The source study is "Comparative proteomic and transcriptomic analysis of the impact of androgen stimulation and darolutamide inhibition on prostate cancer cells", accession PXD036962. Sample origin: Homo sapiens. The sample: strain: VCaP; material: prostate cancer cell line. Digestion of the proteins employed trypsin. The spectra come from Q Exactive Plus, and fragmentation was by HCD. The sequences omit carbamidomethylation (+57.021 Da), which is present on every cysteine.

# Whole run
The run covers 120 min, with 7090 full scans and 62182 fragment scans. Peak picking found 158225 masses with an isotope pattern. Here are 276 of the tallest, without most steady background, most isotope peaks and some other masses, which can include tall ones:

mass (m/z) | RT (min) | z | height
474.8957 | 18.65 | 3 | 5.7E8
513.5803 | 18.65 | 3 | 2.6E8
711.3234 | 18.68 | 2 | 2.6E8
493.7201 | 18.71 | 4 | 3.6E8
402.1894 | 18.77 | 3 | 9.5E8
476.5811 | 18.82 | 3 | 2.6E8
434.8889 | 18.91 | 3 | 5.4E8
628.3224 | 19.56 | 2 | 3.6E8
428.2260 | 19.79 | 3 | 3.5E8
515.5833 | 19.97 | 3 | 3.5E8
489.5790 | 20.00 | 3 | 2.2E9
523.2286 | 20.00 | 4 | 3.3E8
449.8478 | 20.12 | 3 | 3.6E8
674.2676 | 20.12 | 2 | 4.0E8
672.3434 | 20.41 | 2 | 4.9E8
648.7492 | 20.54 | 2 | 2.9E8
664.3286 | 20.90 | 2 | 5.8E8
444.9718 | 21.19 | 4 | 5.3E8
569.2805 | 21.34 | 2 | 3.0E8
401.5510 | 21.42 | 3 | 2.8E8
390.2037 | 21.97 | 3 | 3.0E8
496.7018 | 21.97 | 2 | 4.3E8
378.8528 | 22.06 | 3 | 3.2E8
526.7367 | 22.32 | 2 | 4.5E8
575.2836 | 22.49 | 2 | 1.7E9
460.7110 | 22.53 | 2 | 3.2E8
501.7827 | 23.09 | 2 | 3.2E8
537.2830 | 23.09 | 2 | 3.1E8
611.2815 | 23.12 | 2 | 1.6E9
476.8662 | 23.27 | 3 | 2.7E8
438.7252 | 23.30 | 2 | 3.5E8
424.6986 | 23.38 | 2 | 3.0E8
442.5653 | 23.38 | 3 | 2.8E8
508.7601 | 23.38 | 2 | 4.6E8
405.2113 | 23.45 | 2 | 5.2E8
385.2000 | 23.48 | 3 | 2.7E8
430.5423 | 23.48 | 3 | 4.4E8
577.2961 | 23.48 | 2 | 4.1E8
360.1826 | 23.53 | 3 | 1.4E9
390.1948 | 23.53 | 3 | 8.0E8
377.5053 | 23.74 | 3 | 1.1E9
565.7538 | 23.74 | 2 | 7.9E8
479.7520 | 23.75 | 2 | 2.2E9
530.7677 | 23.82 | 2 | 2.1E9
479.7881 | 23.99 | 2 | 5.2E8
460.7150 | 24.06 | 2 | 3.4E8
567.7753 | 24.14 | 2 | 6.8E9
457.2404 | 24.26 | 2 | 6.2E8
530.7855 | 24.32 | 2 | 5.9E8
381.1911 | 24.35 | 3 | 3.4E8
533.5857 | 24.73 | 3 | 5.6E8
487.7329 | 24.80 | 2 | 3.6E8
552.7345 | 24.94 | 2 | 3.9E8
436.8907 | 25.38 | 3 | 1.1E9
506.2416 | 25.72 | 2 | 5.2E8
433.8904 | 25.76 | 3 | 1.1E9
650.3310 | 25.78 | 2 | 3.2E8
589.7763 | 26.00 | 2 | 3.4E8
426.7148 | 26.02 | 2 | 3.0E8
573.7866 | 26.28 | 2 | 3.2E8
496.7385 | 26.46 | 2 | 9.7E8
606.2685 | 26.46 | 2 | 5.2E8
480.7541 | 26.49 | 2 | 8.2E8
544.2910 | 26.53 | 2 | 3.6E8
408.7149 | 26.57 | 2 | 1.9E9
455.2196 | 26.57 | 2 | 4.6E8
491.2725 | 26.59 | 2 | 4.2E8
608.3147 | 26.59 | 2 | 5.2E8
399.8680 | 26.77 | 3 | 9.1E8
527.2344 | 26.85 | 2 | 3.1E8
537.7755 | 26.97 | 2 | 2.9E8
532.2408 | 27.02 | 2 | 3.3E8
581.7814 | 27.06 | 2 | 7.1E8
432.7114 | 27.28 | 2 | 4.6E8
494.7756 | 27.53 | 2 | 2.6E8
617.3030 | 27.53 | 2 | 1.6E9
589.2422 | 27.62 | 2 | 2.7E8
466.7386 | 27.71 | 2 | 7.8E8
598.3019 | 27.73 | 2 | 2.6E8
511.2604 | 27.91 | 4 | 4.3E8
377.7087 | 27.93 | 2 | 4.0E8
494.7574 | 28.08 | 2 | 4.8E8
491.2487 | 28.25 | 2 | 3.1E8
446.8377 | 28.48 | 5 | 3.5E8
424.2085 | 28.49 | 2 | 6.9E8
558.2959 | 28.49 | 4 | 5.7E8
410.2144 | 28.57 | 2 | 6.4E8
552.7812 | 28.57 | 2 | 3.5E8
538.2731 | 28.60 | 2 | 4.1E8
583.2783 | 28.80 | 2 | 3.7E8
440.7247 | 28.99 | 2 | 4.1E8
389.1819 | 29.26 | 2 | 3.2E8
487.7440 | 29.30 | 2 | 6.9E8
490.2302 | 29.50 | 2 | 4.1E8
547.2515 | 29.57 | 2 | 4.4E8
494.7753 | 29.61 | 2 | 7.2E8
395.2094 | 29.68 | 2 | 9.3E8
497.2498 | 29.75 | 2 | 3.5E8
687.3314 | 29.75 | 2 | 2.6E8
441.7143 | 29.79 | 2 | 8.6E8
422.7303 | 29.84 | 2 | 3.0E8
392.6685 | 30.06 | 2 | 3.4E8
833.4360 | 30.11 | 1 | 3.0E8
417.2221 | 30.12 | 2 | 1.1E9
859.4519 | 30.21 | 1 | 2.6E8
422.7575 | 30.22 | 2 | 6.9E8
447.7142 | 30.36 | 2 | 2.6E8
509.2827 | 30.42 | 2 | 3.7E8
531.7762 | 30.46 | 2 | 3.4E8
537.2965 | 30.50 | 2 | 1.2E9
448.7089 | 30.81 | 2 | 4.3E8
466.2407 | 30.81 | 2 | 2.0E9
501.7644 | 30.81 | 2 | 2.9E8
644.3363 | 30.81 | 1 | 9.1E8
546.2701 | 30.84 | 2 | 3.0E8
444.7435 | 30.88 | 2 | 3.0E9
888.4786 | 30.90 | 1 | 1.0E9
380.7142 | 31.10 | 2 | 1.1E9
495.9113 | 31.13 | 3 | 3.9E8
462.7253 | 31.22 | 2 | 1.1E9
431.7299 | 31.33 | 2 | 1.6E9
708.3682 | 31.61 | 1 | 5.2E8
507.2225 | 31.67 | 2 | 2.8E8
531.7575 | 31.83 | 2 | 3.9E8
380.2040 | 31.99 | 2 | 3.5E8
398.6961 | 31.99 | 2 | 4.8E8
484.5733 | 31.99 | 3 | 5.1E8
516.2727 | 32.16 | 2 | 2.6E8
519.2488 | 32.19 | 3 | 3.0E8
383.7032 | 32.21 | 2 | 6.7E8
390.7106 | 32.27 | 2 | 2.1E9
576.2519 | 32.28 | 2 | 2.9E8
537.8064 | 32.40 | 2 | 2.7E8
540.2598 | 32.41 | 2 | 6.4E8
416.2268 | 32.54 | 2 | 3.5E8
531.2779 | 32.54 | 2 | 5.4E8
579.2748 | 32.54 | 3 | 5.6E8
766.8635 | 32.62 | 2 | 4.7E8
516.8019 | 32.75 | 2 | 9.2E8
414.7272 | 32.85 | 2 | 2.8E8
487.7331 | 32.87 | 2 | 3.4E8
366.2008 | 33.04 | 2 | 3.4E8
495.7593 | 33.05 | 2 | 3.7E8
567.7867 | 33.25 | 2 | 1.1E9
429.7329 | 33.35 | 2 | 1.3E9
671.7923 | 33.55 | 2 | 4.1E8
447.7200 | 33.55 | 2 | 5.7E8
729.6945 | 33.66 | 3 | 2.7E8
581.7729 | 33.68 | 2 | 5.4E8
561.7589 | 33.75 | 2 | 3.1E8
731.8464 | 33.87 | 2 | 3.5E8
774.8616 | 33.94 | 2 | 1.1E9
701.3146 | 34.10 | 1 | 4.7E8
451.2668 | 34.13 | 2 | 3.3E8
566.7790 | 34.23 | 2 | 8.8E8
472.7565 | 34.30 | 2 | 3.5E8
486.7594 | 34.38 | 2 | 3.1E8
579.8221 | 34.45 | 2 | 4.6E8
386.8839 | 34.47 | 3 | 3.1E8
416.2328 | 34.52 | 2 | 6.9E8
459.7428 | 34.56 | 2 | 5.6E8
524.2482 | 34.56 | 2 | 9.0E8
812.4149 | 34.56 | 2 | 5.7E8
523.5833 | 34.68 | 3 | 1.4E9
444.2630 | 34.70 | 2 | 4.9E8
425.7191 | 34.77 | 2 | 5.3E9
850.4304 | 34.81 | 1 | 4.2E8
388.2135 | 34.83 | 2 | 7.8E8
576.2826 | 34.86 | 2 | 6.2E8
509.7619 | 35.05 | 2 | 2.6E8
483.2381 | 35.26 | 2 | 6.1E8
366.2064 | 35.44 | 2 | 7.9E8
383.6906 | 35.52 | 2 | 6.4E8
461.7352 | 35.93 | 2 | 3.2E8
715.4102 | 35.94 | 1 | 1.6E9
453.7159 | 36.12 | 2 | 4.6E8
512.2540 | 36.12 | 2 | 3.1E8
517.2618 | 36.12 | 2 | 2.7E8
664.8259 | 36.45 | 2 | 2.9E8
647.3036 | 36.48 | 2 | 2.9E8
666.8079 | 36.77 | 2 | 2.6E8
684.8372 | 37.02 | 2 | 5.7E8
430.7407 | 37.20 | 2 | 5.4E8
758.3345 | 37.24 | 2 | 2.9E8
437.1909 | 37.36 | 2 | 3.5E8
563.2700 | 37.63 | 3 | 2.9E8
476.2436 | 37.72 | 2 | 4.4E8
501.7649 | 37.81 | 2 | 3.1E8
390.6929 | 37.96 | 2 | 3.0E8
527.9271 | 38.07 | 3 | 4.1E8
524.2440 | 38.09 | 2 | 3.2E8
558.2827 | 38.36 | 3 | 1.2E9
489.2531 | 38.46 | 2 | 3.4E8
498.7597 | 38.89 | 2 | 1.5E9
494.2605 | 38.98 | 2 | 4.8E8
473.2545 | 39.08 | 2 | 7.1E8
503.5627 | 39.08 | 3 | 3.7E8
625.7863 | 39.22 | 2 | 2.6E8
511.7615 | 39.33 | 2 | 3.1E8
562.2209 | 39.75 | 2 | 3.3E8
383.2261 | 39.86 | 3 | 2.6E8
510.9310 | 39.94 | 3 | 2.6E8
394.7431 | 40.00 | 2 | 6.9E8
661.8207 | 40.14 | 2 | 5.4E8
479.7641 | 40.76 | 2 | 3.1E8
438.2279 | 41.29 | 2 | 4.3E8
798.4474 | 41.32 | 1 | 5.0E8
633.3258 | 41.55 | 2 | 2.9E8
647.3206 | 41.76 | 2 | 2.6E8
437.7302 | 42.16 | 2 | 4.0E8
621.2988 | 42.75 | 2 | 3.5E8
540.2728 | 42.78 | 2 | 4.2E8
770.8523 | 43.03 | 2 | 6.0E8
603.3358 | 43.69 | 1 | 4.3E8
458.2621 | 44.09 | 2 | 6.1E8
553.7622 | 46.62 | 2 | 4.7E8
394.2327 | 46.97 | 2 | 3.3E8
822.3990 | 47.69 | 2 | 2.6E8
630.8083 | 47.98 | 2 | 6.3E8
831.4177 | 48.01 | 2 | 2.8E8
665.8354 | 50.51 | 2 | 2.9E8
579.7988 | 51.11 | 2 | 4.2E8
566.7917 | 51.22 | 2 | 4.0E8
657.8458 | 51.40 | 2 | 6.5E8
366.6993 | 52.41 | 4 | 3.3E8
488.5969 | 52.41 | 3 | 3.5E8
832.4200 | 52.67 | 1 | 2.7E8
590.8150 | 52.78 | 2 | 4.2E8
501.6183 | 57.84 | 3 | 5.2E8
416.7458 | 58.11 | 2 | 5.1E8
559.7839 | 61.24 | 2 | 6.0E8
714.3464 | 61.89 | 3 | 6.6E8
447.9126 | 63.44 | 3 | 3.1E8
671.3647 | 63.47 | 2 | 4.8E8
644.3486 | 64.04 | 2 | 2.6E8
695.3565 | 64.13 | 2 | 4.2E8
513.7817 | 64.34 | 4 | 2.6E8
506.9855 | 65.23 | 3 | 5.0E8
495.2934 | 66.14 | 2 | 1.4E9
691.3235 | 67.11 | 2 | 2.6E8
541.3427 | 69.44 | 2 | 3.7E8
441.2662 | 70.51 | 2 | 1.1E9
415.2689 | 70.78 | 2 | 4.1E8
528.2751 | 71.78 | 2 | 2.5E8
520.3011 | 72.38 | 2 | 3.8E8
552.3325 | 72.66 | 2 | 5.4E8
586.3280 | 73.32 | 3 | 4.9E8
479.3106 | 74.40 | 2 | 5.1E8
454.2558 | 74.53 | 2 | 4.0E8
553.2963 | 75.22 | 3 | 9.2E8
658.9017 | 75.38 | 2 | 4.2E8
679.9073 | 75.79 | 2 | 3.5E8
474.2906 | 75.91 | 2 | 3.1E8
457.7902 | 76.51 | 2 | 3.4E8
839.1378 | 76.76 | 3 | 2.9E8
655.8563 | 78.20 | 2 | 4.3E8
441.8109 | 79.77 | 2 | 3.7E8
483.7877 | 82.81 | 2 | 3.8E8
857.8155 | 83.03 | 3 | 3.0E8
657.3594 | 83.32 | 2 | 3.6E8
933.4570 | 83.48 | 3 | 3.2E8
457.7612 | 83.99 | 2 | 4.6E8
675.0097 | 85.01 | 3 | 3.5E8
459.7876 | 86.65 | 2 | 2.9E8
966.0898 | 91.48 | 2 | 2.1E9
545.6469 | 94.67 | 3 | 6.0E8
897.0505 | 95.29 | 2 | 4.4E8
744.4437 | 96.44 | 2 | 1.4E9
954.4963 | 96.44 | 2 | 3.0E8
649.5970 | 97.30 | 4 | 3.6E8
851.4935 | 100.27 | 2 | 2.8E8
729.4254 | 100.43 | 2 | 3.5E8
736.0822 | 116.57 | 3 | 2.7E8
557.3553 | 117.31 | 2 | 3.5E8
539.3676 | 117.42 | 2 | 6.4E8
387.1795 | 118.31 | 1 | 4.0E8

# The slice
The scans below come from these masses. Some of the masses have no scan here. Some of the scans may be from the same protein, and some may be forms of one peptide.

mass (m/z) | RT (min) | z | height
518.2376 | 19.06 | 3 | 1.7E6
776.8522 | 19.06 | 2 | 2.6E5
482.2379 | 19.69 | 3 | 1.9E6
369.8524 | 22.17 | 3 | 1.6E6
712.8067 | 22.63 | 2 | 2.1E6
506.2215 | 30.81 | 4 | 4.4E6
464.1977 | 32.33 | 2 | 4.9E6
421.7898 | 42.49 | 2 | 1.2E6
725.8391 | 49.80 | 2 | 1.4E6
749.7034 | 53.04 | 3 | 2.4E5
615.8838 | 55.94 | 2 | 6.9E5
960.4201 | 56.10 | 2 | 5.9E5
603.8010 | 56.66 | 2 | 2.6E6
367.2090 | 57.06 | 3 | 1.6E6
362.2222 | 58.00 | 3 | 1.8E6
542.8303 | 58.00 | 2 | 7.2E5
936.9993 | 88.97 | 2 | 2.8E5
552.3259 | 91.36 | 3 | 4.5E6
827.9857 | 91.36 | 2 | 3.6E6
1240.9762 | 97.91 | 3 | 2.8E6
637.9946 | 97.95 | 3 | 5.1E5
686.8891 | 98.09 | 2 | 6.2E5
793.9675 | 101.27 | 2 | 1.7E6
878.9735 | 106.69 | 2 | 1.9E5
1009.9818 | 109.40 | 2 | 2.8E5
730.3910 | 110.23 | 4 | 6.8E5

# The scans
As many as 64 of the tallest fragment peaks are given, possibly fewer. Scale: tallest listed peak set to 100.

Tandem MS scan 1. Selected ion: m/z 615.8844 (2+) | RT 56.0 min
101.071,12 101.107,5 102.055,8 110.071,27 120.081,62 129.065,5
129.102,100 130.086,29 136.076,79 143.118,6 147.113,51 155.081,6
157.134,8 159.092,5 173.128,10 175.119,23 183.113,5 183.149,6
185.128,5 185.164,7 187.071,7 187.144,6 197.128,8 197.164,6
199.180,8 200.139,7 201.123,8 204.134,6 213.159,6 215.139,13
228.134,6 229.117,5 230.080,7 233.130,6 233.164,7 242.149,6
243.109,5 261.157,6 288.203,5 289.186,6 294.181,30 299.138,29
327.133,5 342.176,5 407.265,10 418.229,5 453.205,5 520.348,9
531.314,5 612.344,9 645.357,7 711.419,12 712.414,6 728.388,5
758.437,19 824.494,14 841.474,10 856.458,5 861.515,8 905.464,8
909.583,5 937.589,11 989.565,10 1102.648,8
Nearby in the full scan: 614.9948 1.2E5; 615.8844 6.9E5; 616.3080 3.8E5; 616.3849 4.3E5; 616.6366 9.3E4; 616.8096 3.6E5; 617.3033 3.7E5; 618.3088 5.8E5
Call: KLQNQVLLFK
Reliability: secure
Other candidates: none in contention
From: Vacuolar protein sorting-associated protein 8 homolog (VPS8, Q8N3P4)
Assignments: 147.113 y1, 294.181 y2, 407.265 y3, 520.348 y4, 861.515 y7, 989.565 y8, 1102.648 y9, 612.344 b5, 711.419 b6, 824.494 b7, 937.589 b8, 129.102 y1-H2O, 130.086 y1-NH3, 101.107 a1, 909.583 a8, 342.176 internal NQV, 101.071 Imm-Q, 120.081 Imm-F

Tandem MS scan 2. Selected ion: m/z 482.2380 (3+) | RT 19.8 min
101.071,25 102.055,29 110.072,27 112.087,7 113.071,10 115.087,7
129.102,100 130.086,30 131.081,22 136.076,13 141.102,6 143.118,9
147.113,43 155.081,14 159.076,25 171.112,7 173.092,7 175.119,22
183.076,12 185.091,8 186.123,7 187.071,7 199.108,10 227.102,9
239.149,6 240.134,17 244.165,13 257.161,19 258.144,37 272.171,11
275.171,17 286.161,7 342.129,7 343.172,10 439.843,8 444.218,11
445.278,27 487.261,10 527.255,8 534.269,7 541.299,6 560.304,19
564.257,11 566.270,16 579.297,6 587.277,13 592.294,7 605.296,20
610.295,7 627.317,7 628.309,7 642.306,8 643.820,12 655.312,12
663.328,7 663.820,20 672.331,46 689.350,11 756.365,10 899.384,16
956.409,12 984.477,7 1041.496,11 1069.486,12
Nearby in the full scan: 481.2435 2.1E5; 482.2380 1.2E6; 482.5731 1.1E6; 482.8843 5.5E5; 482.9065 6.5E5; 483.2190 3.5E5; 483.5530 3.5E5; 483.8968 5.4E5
Call: TGERPSQEN(+0.98)GIQK
Reliability: secure
Other candidates: none in contention
From: Oxysterol-binding protein-related protein 2 (OSBPL2, Q9H1P3)
Assignments: 147.113 y1, 275.171 y2, 445.278 y4, 560.304 y5, 689.350 y6, 579.297 y10++, 643.820 y11++, 672.331 y12++, 159.076 b2, 444.218 b4, 628.309 b6, 756.365 b7, 129.102 y1-H2O, 130.086 y1-NH3, 257.161 y2-H2O, 258.144 y2-NH3, 663.328 y12-H2O++, 663.820 y12-NH3++, 610.295 b6-H2O, 131.081 a2, 343.172 internal GER, 101.071 Imm-Q, 102.055 Imm-E, 112.087 Imm-R-NH3

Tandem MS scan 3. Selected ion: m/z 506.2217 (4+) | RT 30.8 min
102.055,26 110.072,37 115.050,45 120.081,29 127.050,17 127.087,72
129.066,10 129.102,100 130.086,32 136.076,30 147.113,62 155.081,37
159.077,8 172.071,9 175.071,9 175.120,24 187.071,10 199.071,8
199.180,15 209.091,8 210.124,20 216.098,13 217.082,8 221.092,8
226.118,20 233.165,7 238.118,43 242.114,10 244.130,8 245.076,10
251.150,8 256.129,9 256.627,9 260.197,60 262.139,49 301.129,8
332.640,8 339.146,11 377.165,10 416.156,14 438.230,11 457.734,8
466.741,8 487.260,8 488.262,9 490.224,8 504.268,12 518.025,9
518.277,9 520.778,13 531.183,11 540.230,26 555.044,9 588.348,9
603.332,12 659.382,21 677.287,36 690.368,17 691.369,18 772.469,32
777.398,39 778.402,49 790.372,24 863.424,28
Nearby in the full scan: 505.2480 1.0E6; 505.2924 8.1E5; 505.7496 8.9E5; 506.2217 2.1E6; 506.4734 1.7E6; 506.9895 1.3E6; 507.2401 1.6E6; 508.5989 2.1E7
Call: GGGDNKEGEDSSVIHYDDK
Reliability: probable
Other candidates: none in contention
From: Chromodomain-helicase-DNA-binding protein 4 (CHD4, Q14839)
Assignments: 147.113 y1, 262.139 y2, 377.165 y3, 540.230 y4, 677.287 y5, 339.146 y5++, 790.372 y6, 115.050 b2, 172.071 b3, 129.102 y1-H2O, 130.086 y1-NH3, 244.130 y2-H2O, 416.156 internal HYD, 531.183 internal HYDD, 102.055 Imm-E, 110.072 Imm-H, 136.076 Imm-Y

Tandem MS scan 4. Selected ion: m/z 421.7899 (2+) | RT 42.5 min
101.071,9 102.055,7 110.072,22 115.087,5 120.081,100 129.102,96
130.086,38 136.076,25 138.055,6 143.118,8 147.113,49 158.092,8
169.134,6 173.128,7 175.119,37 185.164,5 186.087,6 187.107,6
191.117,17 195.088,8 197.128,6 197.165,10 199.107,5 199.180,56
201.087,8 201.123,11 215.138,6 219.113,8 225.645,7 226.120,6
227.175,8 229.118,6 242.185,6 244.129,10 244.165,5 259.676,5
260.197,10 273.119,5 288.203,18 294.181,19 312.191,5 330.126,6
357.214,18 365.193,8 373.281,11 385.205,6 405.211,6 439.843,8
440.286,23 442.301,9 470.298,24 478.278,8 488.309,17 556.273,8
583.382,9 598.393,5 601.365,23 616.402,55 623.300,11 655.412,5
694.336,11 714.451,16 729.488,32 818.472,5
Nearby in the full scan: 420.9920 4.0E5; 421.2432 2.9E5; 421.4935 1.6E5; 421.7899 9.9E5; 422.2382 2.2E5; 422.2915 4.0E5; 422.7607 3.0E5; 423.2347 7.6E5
Call: IIKDILK
Reliability: probable
Other candidates: LLKDILK, outside chance
From: Isoform 3 of Pre-mRNA-processing factor 40 homolog A (PRPF40A, O75400-3) (or a close relative)
Assignments, taking the likeliest candidate: 147.113 y1, 260.197 y2, 373.281 y3, 488.309 y4, 616.402 y5, 729.488 y6, 227.175 b2, 470.298 b4, 583.382 b5, 129.102 y1-H2O, 130.086 y1-NH3, 242.185 y2-H2O, 598.393 y5-H2O, 199.180 a2, 442.301 a4, 357.214 internal IKD
Likely co-fragmented peptide: LGHGLLSGQYSKPPVK/4 at m/z 420.99, with 365.193 b4, 440.286 y4, 478.278 b5, 655.412 y6, 818.472 y7

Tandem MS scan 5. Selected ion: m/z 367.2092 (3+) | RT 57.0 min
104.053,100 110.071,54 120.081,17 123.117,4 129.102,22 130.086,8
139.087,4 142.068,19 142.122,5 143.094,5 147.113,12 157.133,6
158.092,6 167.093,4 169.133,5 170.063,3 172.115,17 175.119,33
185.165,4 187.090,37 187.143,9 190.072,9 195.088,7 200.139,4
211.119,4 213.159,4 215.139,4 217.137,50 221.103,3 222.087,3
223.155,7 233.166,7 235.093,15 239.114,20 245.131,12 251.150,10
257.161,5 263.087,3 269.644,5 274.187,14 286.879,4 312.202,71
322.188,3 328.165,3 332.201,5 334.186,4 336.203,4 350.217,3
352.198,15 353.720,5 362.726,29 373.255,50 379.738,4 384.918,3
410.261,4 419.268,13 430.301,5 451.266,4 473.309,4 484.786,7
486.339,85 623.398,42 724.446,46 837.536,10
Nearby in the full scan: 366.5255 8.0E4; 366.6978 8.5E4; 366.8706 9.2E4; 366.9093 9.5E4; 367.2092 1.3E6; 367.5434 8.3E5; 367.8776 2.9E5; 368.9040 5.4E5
Call: MMLTHLVVR
Reliability: secure
Other candidates: none in contention
From: Chromodomain-helicase-DNA-binding protein 4 (CHD4, Q14839) (or a close relative)
Assignments: 175.119 y1, 274.187 y2, 373.255 y3, 486.339 y4, 623.398 y5, 312.202 y5++, 724.446 y6, 362.726 y6++, 837.536 y7, 419.268 y7++, 484.786 y8++, 263.087 b2, 158.092 y1-NH3, 257.161 y2-NH3, 353.720 y6-H2O++, 410.261 y7-H2O++, 235.093 a2, 185.165 internal LV-CO, 187.143 internal LT-CO, 211.119 internal TH-CO, 213.159 internal LV, 215.139 internal LT, 217.137 internal ML-CO, 221.103 internal TH-H2O, 223.155 internal HL-CO, 239.114 internal TH, 245.131 internal ML, 251.150 internal HL, 334.186 internal LTH-H2O, 350.217 internal HLV, 352.198 internal LTH, 451.266 internal THLV, 104.053 Imm-M, 110.071 Imm-H

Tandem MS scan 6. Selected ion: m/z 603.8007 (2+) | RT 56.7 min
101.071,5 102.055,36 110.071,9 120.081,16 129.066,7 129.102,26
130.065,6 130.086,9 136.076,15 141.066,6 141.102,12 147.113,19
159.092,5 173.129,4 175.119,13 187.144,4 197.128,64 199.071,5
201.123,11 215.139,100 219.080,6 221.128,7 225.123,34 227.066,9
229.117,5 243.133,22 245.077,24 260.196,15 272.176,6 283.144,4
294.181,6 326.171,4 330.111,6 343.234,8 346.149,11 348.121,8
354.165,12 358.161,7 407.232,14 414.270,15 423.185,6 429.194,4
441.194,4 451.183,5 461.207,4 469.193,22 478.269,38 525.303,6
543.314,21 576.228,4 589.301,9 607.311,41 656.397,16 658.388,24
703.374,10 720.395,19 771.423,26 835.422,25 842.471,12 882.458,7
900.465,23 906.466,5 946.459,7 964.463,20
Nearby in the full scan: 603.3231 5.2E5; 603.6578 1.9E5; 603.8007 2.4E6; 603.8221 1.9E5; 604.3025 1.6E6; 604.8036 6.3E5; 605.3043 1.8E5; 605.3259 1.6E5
Call: ELEDLEAM(+15.99)IK
Reliability: secure
Other candidates: none in contention
From: Isoform 3 of Pre-mRNA-processing factor 40 homolog A (PRPF40A, O75400-3)
Assignments: 147.113 y1, 260.196 y2, 407.232 y3, 478.269 y4, 607.311 y5, 720.395 y6, 835.422 y7, 964.463 y8, 243.133 b2, 129.102 y1-H2O, 130.086 y1-NH3, 343.234 y3-CH4SO, 414.270 y4-CH4SO, 543.314 y5-CH4SO, 589.301 y5-H2O, 656.397 y6-CH4SO, 703.374 y6-NH3, 771.423 y7-CH4SO, 900.465 y8-CH4SO, 946.459 y8-H2O, 225.123 b2-H2O, 354.165 b3-H2O, 469.193 b4-H2O, 102.055 a1, 215.139 a2, 201.123 internal DL-CO, 219.080 internal AM(+15.99), 227.066 internal ED-H2O, 229.117 internal DL, 245.077 internal ED, 330.111 internal EAM(+15.99)-H2O, 348.121 internal EAM(+15.99), 358.161 internal LED, 429.194 internal DLEA, 461.207 internal LEAM(+15.99)

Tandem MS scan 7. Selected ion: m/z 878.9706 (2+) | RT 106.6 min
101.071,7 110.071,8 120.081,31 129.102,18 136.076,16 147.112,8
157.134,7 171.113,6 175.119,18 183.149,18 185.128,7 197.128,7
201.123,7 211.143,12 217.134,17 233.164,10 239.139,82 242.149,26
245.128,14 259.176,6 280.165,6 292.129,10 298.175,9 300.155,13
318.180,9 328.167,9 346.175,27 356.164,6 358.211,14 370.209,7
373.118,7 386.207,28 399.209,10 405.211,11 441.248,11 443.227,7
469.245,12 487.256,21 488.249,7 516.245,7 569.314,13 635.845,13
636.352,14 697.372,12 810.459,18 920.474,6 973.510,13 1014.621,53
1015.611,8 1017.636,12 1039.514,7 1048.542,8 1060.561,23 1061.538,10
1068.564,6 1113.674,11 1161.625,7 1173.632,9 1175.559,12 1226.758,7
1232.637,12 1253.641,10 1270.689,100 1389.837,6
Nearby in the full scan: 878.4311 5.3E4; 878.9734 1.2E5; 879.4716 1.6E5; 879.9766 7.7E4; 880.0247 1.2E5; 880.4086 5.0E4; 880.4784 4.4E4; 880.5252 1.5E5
Call: (+27.99)-LPFTPLSYIQGLSHR
Reliability: favoured
Other candidates: none in contention
From: Calcium load-activated calcium channel (TMCO1, Q9UM00), if the peptide is right
Assignments: 175.119 y1, 399.209 y3, 569.314 y5, 697.372 y6, 810.459 y7, 973.510 y8, 1173.632 y10, 1270.689 y11, 635.845 y11++, 239.139 b2, 386.207 b3, 487.256 b4, 1060.561 b9, 469.245 b4-H2O, 211.143 a2, 358.211 a3, 171.113 internal GL, 201.123 internal LS, 217.134 internal PF-CO, 242.149 internal IQ, 245.128 internal PF, 280.165 internal PLS-H2O, 298.175 internal PLS, 328.167 internal PFT-H2O, 346.175 internal PFT, 405.211 internal YIQ, 443.227 internal PFTP, 101.071 Imm-Q, 110.071 Imm-H, 120.081 Imm-F, 136.076 Imm-Y, 636.352 y11++ M+1

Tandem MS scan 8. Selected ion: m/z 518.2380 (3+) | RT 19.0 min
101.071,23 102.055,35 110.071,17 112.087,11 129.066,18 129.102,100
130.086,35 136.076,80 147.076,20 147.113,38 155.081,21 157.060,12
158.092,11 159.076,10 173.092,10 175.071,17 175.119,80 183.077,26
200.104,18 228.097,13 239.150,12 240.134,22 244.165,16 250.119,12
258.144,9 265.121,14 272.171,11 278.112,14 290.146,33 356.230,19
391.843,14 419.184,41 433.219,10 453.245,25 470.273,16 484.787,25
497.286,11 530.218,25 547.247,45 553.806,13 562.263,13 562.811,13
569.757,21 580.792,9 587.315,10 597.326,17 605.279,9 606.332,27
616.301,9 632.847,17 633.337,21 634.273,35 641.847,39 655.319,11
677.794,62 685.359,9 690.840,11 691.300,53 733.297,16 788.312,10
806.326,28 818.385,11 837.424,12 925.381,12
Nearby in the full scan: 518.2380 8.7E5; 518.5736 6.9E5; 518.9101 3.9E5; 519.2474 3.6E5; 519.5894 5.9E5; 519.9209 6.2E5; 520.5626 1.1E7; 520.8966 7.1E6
Call: KQVNYNDGSQEDR
Reliability: secure
Other candidates: none in contention
From: Chromodomain-helicase-DNA-binding protein 4 (CHD4, Q14839)
Assignments: 175.119 y1, 290.146 y2, 419.184 y3, 547.247 y4, 634.273 y5, 691.300 y6, 806.326 y7, 356.230 b3, 470.273 b4, 633.337 b5, 158.092 y1-NH3, 530.218 y4-NH3, 265.121 y4-H2O++, 788.312 y7-H2O, 239.150 b2-H2O, 240.134 b2-NH3, 453.245 b4-NH3, 101.071 Imm-Q, 102.055 Imm-E, 112.087 Imm-R-NH3, 136.076 Imm-Y

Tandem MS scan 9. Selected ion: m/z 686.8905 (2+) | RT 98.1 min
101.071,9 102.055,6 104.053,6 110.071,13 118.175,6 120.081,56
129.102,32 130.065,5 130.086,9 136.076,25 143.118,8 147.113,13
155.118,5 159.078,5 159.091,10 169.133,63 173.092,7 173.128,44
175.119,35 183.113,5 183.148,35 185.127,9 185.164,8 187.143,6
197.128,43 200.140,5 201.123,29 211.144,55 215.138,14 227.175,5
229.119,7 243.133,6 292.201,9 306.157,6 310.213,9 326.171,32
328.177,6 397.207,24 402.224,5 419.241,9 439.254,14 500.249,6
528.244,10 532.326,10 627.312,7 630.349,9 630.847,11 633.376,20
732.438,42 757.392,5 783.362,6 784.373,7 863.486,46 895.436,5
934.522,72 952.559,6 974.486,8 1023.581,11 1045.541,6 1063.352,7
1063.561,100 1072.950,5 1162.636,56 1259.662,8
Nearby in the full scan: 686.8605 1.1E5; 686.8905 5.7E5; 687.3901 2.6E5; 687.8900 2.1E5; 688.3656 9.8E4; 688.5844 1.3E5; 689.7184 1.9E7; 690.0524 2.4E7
Call: LPVEAMVTILMR
Reliability: secure
Other candidates: none in contention
From: ATPase WRNIP1 (WRNIP1, Q96S55)
Assignments: 175.119 y1, 306.157 y2, 419.241 y3, 532.326 y4, 633.376 y5, 732.438 y6, 863.486 y7, 934.522 y8, 1063.561 y9, 1162.636 y10, 1259.662 y11, 630.349 y11++, 211.144 b2, 310.213 b3, 439.254 b4, 402.224 y3-NH3, 1045.541 y9-H2O, 292.201 b3-H2O, 183.148 a2, 169.133 internal PV-CO, 173.128 internal VT-CO, 183.113 internal VT-H2O, 187.143 internal TI-CO, 197.128 internal PV, 201.123 internal VT, 215.138 internal TI, 227.175 internal IL, 229.119 internal VE, 326.171 internal PVE, 397.207 internal PVEA, 528.244 internal PVEAM, 627.312 internal PVEAMV, 102.055 Imm-E, 104.053 Imm-M, 630.847 y11++ M+1

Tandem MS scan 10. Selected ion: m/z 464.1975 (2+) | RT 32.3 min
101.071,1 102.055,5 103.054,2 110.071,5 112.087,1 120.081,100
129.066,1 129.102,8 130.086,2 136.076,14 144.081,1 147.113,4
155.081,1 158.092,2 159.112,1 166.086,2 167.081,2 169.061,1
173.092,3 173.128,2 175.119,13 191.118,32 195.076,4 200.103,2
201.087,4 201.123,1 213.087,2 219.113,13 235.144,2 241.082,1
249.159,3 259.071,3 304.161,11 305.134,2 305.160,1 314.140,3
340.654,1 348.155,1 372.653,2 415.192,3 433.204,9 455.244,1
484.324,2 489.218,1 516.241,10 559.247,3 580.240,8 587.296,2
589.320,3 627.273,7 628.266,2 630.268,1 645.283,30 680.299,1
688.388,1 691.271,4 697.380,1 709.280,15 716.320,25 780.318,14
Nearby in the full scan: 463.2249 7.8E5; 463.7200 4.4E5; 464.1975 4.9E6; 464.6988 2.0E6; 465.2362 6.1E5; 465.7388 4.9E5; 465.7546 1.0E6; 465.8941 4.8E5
Call: FAEM(+15.99)EER
Reliability: secure
Other candidates: none in contention
From: Chromodomain-helicase-DNA-binding protein 4 (CHD4, Q14839)
Assignments: 175.119 y1, 304.161 y2, 433.204 y3, 580.240 y4, 709.280 y5, 780.318 y6, 219.113 b2, 348.155 b3, 158.092 y1-NH3, 415.192 y3-H2O, 516.241 y4-CH4SO, 645.283 y5-CH4SO, 691.271 y5-H2O, 716.320 y6-CH4SO, 191.118 a2, 173.092 internal AE-CO, 201.087 internal AE, 102.055 Imm-E, 112.087 Imm-R-NH3, 120.081 Imm-F

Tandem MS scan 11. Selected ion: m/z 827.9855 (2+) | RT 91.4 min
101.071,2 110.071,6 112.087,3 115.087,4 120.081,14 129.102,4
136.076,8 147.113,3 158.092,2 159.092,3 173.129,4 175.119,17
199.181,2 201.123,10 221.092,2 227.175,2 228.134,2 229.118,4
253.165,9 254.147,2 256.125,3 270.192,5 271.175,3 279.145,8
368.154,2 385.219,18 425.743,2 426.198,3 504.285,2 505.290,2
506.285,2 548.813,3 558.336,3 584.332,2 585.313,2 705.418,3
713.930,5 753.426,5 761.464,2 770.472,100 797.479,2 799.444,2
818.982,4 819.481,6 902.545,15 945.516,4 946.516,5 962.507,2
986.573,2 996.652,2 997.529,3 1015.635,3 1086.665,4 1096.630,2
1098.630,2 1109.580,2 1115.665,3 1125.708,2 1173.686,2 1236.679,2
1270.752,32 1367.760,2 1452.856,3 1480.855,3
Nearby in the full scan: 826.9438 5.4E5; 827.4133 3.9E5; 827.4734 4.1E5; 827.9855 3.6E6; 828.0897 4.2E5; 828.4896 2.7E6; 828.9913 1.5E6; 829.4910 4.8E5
Call: DLRPSALPFVASLIR
Reliability: secure
Other candidates: none in contention
From: Transformation/transcription domain-associated protein (TRRAP, Q9Y4A5)
Assignments: 175.119 y1, 902.545 y8, 1015.635 y9, 1086.665 y10, 1270.752 y12, 713.930 y13++, 770.472 y14++, 229.118 b2, 385.219 b3, 753.426 b7, 425.743 b8++, 548.813 b10++, 584.332 b11++, 1367.760 b13, 1480.855 b14, 158.092 y1-NH3, 270.192 y2-H2O, 271.175 y2-NH3, 705.418 y13-NH3++, 761.464 y14-H2O++, 1236.679 b12-H2O, 201.123 a2, 1452.856 a14, 818.982 p-H2O++, 819.481 p-NH3++, 199.181 internal LI-CO, 227.175 internal LI, 112.087 Imm-R-NH3, 120.081 Imm-F

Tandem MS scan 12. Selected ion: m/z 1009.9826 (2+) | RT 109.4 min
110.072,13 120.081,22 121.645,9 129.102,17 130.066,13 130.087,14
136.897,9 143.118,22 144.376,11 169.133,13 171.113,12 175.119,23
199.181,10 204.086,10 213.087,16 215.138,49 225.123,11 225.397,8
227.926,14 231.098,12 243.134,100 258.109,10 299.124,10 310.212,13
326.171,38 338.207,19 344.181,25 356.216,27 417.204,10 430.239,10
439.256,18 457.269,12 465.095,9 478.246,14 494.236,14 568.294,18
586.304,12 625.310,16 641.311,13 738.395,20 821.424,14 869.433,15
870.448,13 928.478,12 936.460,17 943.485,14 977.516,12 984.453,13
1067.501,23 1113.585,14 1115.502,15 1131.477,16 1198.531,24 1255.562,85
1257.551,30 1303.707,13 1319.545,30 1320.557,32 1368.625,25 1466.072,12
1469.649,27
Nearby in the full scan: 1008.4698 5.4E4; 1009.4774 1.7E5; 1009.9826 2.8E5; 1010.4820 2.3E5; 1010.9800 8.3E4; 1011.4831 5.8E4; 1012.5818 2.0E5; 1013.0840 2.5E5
Call: ELLETLGM(+15.99)MDMLFATMR selected as M+1
Reliability: probable
Other candidates: ELLETLGMM(+15.99)DMLFATMR selected as M+1, outside chance
From: U3 small nucleolar RNA-associated protein 15 homolog (UTP15, Q8TED0)
Assignments, taking the likeliest candidate: 175.119 y1, 478.246 y4, 625.310 y5, 738.395 y6, 869.433 y7, 984.453 y8, 1115.502 y9, 1319.545 y11, 243.134 b2, 356.216 b3, 586.304 b5, 1198.531 y10-CH4SO, 1255.562 y11-CH4SO, 225.123 b2-H2O, 338.207 b3-H2O, 568.294 b5-H2O, 215.138 a2, 326.171 internal LET-H2O, 344.181 internal LET, 120.081 Imm-F, 1320.557 y11 M+1

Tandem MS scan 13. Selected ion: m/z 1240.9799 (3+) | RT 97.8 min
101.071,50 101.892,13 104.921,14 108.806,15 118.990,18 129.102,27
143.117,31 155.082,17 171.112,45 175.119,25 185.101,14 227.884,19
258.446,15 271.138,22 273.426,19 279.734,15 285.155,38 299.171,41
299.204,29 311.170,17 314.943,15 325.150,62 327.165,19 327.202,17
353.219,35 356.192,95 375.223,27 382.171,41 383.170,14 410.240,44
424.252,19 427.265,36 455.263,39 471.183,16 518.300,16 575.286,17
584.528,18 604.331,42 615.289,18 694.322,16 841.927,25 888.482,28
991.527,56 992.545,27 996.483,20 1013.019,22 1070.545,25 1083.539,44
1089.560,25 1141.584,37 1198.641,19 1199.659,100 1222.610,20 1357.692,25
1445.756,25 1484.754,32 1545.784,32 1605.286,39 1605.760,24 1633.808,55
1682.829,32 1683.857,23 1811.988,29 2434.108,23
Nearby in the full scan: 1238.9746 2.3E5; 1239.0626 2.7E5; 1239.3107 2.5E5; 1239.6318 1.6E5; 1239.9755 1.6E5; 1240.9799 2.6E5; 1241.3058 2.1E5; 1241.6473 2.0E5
Call: GLQGVGPGSN(+0.98)DETLLSAVASALHTSSAPITGQVSAAVEK
Reliability: favoured
Other candidates: none in contention
From: Methyl-CpG-binding domain protein 2 (MBD2, Q9UBB5), if the peptide is right
Assignments: 375.223 y3, 604.331 y6, 888.482 y9, 1199.659 y12, 1545.784 y16, 841.927 y17++, 1013.019 y21++, 1141.584 y24++, 1484.754 y30++, 1605.286 y33++, 1633.808 y34++, 171.112 b2, 299.171 b3, 356.192 b4, 455.263 b5, 129.102 y1-H2O, 1089.560 y23-NH3++, 1357.692 b29-H2O++, 143.117 a2, 427.265 a5, 285.155 internal QGV, 311.170 internal GVGP, 101.071 Imm-Q

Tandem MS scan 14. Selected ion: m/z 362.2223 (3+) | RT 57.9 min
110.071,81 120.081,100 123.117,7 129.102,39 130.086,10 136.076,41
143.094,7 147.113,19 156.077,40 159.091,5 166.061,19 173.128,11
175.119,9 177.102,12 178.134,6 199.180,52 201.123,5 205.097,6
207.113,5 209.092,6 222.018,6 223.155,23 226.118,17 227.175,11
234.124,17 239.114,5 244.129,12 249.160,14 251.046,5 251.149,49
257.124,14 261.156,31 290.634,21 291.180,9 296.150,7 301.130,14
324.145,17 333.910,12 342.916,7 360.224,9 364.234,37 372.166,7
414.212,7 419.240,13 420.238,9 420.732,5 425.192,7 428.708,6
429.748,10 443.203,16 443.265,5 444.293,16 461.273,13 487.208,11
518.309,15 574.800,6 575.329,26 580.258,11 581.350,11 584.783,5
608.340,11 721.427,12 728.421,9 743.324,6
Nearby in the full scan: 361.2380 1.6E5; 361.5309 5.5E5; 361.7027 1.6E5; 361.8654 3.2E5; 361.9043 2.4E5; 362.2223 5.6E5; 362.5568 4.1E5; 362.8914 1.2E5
Call: LLHIFTVNK
Reliability: secure
Other candidates: none in contention
From: Transient receptor potential cation channel subfamily M member 4 (TRPM4, Q8TD43)
Assignments: 147.113 y1, 261.156 y2, 360.224 y3, 461.273 y4, 608.340 y5, 721.427 y6, 429.748 y7++, 227.175 b2, 364.234 b3, 129.102 y1-H2O, 130.086 y1-NH3, 244.129 y2-NH3, 443.265 y4-H2O, 199.180 a2, 110.071 Imm-H, 120.081 Imm-F

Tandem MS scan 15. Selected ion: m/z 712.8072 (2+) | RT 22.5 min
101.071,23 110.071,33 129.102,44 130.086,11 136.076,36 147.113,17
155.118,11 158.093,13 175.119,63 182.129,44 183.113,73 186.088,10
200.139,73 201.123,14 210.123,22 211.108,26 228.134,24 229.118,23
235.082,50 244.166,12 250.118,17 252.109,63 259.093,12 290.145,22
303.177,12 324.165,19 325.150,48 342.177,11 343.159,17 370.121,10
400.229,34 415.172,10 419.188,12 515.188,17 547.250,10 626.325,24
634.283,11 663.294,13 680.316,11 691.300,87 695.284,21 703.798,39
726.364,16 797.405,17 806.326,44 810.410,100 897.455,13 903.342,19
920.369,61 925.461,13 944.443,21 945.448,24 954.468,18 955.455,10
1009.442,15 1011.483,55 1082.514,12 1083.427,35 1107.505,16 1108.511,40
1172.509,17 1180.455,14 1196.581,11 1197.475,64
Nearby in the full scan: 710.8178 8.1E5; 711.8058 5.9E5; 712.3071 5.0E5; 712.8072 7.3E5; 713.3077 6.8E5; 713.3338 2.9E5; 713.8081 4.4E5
Compared with scan 8, the neutral mass is about 128.09 Da lighter. Shared peaks include that scan's y1, y2, y3, y4, y5, y6 and y7. Shifted by that mass: that scan's b3 to 228.134 (b2 here), b4 to 342.177 (b3 here).
Call: QVNYNDGSQEDR
Reliability: secure
Other candidates: none in contention
From: Chromodomain-helicase-DNA-binding protein 4 (CHD4, Q14839)
Assignments: 175.119 y1, 290.145 y2, 419.188 y3, 547.250 y4, 634.283 y5, 691.300 y6, 806.326 y7, 920.369 y8, 1083.427 y9, 1197.475 y10, 228.134 b2, 342.177 b3, 158.093 y1-NH3, 903.342 y8-NH3, 1180.455 y10-NH3, 210.123 b2-H2O, 211.108 b2-NH3, 324.165 b3-H2O, 325.150 b3-NH3, 101.071 a1, 200.139 a2, 703.798 p-H2O++, 136.076 Imm-Y
Likely co-fragmented peptide: EELEQASQAHGAR/2 at m/z 713.34, with 259.093 b2, 303.177 y3, 726.364 y7, 797.405 y8, 925.461 y9

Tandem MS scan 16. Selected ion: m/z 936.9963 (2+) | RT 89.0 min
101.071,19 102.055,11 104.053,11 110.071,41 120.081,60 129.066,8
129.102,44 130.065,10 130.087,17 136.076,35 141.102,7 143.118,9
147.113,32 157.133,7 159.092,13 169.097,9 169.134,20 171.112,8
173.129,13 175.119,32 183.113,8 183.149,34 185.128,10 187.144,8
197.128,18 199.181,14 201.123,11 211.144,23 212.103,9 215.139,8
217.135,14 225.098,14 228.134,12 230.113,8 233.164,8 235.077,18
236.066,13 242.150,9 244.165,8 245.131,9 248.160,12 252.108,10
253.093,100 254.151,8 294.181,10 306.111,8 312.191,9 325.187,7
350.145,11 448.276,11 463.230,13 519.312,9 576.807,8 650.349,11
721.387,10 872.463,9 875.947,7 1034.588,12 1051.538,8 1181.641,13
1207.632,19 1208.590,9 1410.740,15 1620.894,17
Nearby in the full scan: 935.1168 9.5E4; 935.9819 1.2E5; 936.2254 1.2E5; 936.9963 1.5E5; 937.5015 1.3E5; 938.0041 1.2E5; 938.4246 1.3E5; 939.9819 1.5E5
Call: DHPITQFSLLAMASLTK
Reliability: secure
Other candidates: none in contention
From: Vacuolar protein sorting-associated protein 8 homolog (VPS8, Q8N3P4)
Assignments: 147.113 y1, 248.160 y2, 448.276 y4, 519.312 y5, 650.349 y6, 721.387 y7, 1034.588 y10, 1620.894 y15, 253.093 b2, 350.145 b3, 463.230 b4, 576.807 b10++, 129.102 y1-H2O, 130.087 y1-NH3, 225.098 a2, 157.133 internal LA-CO, 173.129 internal SL-CO, 183.113 internal SL-H2O, 183.149 internal PI-CO, 185.128 internal LA, 187.144 internal IT-CO, 197.128 internal IT-H2O, 201.123 internal SL, 211.144 internal PI, 212.103 internal TQ-H2O, 215.139 internal IT, 230.113 internal TQ, 294.181 internal PIT-H2O, 312.191 internal PIT, 101.071 Imm-Q, 104.053 Imm-M, 110.071 Imm-H, 120.081 Imm-F

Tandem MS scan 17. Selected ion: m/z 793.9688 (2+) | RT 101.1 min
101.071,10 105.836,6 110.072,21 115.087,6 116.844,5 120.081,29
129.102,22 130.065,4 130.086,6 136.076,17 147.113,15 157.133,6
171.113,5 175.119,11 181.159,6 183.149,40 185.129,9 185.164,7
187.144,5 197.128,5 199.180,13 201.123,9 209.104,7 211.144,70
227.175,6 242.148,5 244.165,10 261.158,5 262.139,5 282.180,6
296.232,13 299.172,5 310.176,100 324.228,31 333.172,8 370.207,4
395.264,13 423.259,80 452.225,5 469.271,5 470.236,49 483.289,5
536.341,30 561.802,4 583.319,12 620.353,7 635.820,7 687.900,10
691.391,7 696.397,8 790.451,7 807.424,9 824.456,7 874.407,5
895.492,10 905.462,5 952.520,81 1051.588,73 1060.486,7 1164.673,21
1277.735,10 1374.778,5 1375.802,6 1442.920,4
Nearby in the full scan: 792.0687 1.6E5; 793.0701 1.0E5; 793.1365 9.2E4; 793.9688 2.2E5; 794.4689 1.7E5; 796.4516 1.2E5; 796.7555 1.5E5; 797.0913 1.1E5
Call: (+27.99)-ALPLIVGAQLIHADK
Reliability: probable
Other candidates: none in contention
From: Heterochromatin protein 1-binding protein 3 (HP1BP3, Q5SSJ5)
Assignments: 147.113 y1, 262.139 y2, 333.172 y3, 470.236 y4, 583.319 y5, 696.397 y6, 824.456 y7, 895.492 y8, 952.520 y9, 1051.588 y10, 1164.673 y11, 1277.735 y12, 687.900 y13++, 310.176 b3, 423.259 b4, 536.341 b5, 129.102 y1-H2O, 130.086 y1-NH3, 452.225 y4-H2O, 807.424 y7-NH3, 185.129 a2, 282.180 a3, 395.264 a4, 183.149 internal LP-CO, 199.180 internal LI-CO, 209.104 internal HA, 211.144 internal LP, 227.175 internal LI, 242.148 internal QL, 324.228 internal LPL, 370.207 internal GAQL, 101.071 Imm-Q, 110.072 Imm-H

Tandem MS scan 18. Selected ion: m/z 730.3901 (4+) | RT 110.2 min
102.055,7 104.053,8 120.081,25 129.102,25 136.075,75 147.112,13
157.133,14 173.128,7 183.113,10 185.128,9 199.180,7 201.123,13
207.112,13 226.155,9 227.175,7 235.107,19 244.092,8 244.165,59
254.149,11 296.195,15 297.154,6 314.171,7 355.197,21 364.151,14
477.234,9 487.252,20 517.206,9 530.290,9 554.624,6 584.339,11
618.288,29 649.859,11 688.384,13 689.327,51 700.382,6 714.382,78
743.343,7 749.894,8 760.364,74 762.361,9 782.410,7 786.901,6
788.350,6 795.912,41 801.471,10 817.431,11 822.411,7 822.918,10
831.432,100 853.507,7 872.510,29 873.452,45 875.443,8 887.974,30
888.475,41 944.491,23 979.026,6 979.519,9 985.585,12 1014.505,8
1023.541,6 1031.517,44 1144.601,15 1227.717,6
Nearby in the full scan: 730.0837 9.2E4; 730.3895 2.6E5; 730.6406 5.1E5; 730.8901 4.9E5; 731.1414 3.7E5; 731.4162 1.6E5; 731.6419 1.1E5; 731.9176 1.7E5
Call: KSGEKPLLGGSLMEYAILSAIAAMNEPK
Reliability: secure
Other candidates: none in contention
From: Heterochromatin protein 1-binding protein 3 (HP1BP3, Q5SSJ5)
Assignments: 147.112 y1, 244.165 y2, 487.252 y4, 618.288 y5, 689.327 y6, 760.364 y7, 873.452 y8, 944.491 y9, 1031.517 y10, 1144.601 y11, 530.290 b5, 314.171 b6++, 853.507 b8, 584.339 b12++, 649.859 b13++, 714.382 b14++, 795.912 b15++, 831.432 b16++, 554.624 b16+++, 887.974 b17++, 1023.541 b20++, 129.102 y1-H2O, 226.155 y2-H2O, 355.197 y3-H2O, 743.343 y7-NH3, 786.901 b15-H2O++, 822.918 b16-NH3++, 979.026 b19-H2O++, 979.519 b19-NH3++, 157.133 internal AI-CO, 173.128 internal SL-CO, 183.113 internal SL-H2O, 185.128 internal AI, 199.180 internal LL-CO, 201.123 internal SL, 207.112 internal YA-CO, 227.175 internal LL, 235.107 internal YA, 244.092 internal NE, 364.151 internal EYA, 477.234 internal EYAI, 102.055 Imm-E, 104.053 Imm-M, 136.075 Imm-Y, 888.475 b17++ M+1

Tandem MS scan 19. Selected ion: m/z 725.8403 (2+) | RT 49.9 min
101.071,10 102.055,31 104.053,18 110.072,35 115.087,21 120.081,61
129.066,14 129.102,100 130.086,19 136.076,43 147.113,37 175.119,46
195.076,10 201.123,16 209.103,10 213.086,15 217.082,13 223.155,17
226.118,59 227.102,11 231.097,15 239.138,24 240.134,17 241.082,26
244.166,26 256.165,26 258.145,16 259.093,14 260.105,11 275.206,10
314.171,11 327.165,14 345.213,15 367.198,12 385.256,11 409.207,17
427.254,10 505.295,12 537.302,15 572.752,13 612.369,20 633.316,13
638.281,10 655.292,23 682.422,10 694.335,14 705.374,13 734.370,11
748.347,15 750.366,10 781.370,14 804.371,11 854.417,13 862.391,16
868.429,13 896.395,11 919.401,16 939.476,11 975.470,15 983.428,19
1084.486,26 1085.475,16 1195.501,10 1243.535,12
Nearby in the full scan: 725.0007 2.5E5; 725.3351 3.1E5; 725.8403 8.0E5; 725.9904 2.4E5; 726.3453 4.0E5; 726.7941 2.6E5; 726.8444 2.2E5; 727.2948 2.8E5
Call: (+27.99)-LPQTSDDEKKDF
Reliability: probable
Other candidates: none in contention
From: SRA stem-loop-interacting RNA-binding protein, mitochondrial (SLIRP, Q9GZT3)
Assignments: 409.207 y3, 537.302 y4, 781.370 y6, 896.395 y7, 983.428 y8, 1084.486 y9, 655.292 y11++, 239.138 b2, 367.198 b3, 1195.501 y10-NH3, 101.071 Imm-Q, 102.055 Imm-E, 120.081 Imm-F

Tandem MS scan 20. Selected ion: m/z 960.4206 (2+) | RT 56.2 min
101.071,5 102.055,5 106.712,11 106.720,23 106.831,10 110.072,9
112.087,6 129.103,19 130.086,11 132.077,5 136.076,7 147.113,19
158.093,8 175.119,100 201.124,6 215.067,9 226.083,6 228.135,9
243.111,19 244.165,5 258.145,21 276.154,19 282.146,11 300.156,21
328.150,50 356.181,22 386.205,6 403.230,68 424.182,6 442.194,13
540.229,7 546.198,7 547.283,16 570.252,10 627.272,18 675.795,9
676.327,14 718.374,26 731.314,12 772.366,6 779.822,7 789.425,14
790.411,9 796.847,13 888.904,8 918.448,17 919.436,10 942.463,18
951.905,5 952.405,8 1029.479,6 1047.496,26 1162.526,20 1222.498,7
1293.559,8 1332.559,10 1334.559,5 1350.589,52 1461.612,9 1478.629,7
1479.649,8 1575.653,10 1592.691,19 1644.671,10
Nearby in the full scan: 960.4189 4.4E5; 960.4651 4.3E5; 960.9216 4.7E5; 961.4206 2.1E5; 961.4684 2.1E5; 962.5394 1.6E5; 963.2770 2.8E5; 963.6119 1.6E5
Call: (+27.99)-DAINQGMDEELERDEK
Reliability: probable
Other candidates: none in contention
From: Pyruvate dehydrogenase E1 component subunit beta, mitochondrial (PDHB, P11177)
Assignments: 147.113 y1, 276.154 y2, 547.283 y4, 676.327 y5, 918.448 y7, 1047.496 y8, 1162.526 y9, 1293.559 y10, 1350.589 y11, 675.795 y11++, 1478.629 y12, 1592.691 y13, 796.847 y13++, 888.904 y15++, 215.067 b2, 328.150 b3, 442.194 b4, 570.252 b5, 627.272 b6, 1644.671 b14, 129.103 y1-H2O, 130.086 y1-NH3, 258.145 y2-H2O, 1029.479 y8-H2O, 1332.559 y11-H2O, 1461.612 y12-NH3, 731.314 y12-NH3++, 1575.653 y13-NH3, 424.182 b4-H2O, 300.156 a3, 951.905 p-NH3++, 228.135 internal IN, 243.111 internal NQ, 101.071 Imm-Q, 102.055 Imm-E, 112.087 Imm-R-NH3, 952.405 p-NH3++ M+1

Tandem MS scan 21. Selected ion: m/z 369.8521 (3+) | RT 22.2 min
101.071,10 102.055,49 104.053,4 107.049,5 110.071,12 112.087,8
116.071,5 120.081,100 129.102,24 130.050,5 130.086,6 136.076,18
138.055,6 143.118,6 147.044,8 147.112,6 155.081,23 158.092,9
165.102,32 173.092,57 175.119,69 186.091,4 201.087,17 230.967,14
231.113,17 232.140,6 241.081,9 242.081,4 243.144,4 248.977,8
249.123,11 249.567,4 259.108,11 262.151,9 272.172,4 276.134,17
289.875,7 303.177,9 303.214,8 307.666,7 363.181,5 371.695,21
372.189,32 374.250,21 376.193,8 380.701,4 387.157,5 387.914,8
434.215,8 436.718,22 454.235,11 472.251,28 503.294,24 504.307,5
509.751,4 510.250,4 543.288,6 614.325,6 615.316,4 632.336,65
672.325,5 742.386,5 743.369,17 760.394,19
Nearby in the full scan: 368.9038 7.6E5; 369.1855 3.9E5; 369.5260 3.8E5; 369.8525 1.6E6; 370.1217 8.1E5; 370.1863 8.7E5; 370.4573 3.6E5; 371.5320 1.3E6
Call: AEFQEEAKR
Reliability: secure
Other candidates: none in contention
From: Desmoplakin (DSP, P15924)
Assignments: 175.119 y1, 303.214 y2, 374.250 y3, 503.294 y4, 632.336 y5, 760.394 y6, 380.701 y6++, 454.235 y7++, 201.087 b2, 158.092 y1-NH3, 243.144 y4-H2O++, 614.325 y5-H2O, 307.666 y5-H2O++, 742.386 y6-H2O, 743.369 y6-NH3, 371.695 y6-H2O++, 372.189 y6-NH3++, 509.751 y8-H2O++, 173.092 a2, 276.134 internal FQ, 101.071 Imm-Q, 102.055 Imm-E, 112.087 Imm-R-NH3, 120.081 Imm-F, 510.250 y8-H2O++ M+1

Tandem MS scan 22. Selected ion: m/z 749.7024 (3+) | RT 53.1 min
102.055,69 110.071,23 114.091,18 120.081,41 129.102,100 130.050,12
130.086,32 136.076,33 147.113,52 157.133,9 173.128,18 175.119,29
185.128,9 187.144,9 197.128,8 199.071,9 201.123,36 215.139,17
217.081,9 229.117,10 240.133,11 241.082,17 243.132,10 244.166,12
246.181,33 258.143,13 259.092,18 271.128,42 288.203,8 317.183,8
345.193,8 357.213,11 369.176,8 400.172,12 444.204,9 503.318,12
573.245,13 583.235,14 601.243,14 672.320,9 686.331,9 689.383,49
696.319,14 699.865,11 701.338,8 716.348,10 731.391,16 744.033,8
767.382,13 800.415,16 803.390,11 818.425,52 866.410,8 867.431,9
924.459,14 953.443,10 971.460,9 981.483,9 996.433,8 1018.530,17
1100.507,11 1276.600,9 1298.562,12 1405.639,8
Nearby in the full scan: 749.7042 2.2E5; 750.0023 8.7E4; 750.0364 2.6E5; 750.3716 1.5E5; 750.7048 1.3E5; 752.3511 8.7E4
Call: (+27.99)-IEENSLKEEESIEGEKEVK
Reliability: probable
Other candidates: none in contention
From: Chromodomain-helicase-DNA-binding protein 4 (CHD4, Q14839)
Assignments: 147.113 y1, 246.181 y2, 503.318 y4, 689.383 y6, 345.193 y6++, 818.425 y7, 1018.530 y9, 767.382 y13++, 867.431 y15++, 924.459 y16++, 271.128 b2, 400.172 b3, 601.243 b5, 971.460 b8, 1100.507 b9, 129.102 y1-H2O, 130.086 y1-NH3, 357.213 y3-H2O, 800.415 y7-H2O, 583.235 b5-H2O, 696.319 b6-H2O, 953.443 b8-H2O, 1298.562 b11-H2O, 114.091 a1, 243.132 a2, 744.033 p-NH3+++, 173.128 internal SL-CO, 199.071 internal ES-H2O, 201.123 internal SL, 217.081 internal ES, 229.117 internal EV, 240.133 internal KE-H2O, 241.082 internal EE-H2O, 258.143 internal KE, 259.092 internal EE, 444.204 internal ENSL, 102.055 Imm-E

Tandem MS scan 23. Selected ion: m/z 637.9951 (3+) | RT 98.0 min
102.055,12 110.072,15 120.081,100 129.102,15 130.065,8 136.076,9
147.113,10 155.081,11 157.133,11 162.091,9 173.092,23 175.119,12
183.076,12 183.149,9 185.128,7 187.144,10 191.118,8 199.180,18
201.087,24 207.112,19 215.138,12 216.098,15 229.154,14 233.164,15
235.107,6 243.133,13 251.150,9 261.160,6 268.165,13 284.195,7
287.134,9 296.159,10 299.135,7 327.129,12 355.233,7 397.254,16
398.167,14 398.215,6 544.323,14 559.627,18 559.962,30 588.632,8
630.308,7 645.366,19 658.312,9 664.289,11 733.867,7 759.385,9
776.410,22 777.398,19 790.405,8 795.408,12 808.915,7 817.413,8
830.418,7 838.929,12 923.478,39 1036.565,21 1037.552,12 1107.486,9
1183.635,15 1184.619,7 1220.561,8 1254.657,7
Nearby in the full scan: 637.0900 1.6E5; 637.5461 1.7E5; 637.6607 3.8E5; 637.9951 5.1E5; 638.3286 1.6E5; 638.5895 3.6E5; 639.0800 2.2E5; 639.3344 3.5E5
Call: EAIESGAAFLFMTFHLK
Reliability: secure
Other candidates: none in contention
From: Activating signal cointegrator 1 complex subunit 3 (ASCC3, Q8N3C0)
Assignments: 147.113 y1, 397.254 y3, 544.323 y4, 645.366 y5, 776.410 y6, 923.478 y7, 1036.565 y8, 1183.635 y9, 1254.657 y10, 201.087 b2, 658.312 b7, 129.102 y1-H2O, 759.385 y6-NH3, 183.076 b2-H2O, 296.159 b3-H2O, 102.055 a1, 173.092 a2, 630.308 a7, 157.133 internal AI-CO, 185.128 internal AI, 215.138 internal IE-CO, 216.098 internal SGA, 233.164 internal FL-CO, 243.133 internal IE, 251.150 internal HL, 261.160 internal FL, 287.134 internal SGAA, 398.215 internal FHL, 110.072 Imm-H, 120.081 Imm-F

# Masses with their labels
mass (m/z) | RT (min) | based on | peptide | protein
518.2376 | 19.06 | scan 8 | KQVNYNDGSQEDR | CHD4
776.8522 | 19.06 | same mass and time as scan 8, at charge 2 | KQVNYNDGSQEDR | CHD4
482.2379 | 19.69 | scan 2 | TGERPSQEN(+0.98)GIQK | OSBPL2
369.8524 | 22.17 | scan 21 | AEFQEEAKR | DSP
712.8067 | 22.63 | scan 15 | QVNYNDGSQEDR | CHD4
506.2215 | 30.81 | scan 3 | GGGDNKEGEDSSVIHYDDK | CHD4
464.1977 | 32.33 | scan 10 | FAEM(+15.99)EER | CHD4
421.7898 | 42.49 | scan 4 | IIKDILK | PRPF40A (or a close relative)
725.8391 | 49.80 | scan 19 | (+27.99)-LPQTSDDEKKDF | SLIRP
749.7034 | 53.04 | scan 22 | (+27.99)-IEENSLKEEESIEGEKEVK | CHD4
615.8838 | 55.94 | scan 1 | KLQNQVLLFK | VPS8
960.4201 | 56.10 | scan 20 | (+27.99)-DAINQGMDEELERDEK | PDHB
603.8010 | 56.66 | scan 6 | ELEDLEAM(+15.99)IK | PRPF40A
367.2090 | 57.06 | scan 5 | MMLTHLVVR | CHD4 (or a close relative)
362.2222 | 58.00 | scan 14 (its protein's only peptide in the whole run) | LLHIFTVNK | TRPM4 (rests on one peptide)
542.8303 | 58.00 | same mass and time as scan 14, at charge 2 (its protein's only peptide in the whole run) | LLHIFTVNK | TRPM4 (rests on one peptide)
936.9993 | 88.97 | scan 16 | DHPITQFSLLAMASLTK | VPS8
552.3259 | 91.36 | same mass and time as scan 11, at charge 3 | DLRPSALPFVASLIR | TRRAP
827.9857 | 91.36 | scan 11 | DLRPSALPFVASLIR | TRRAP
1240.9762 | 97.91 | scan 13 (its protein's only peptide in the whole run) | GLQGVGPGSN(+0.98)DETLLSAVASALHTSSAPITGQVSAAVEK (uncertain) | MBD2, if the peptide is right (rests on one peptide)
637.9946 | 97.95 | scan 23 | EAIESGAAFLFMTFHLK | ASCC3
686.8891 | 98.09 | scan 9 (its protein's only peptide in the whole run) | LPVEAMVTILMR | WRNIP1 (rests on one peptide)
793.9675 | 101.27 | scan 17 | (+27.99)-ALPLIVGAQLIHADK | HP1BP3
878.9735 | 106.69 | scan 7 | (+27.99)-LPFTPLSYIQGLSHR (uncertain) | TMCO1, if the peptide is right
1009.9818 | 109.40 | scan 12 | ELLETLGM(+15.99)MDMLFATMR selected as M+1 (site uncertain) | UTP15
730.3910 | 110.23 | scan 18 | KSGEKPLLGGSLMEYAILSAIAAMNEPK | HP1BP3

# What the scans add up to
- Scans 1 and 16: 2 peptides of Vacuolar protein sorting-associated protein 8 homolog (VPS8, Q8N3P4). These scans cover residues 309-325 and 994-1003 of its 1428 residues.
- Scans 3, 5, 8, 10, 15 and 22: 6 peptides of Chromodomain-helicase-DNA-binding protein 4 (CHD4, Q14839). These scans cover residues 605-611, 1192-1200, 1234-1252, 1341-1353 and 1566-1584 of its 1912 residues. 1 of the peptides could also come from a close relative.
- Scans 4 and 6: 2 peptides of Isoform 3 of Pre-mRNA-processing factor 40 homolog A (PRPF40A, O75400-3). These scans cover residues 214-223 and 660-666 of its 939 residues. 1 of the peptides could also come from a close relative.
- Scans 17 and 18: 2 peptides of Heterochromatin protein 1-binding protein 3 (HP1BP3, Q5SSJ5). These scans cover residues 15-29 and 330-357 of its 553 residues.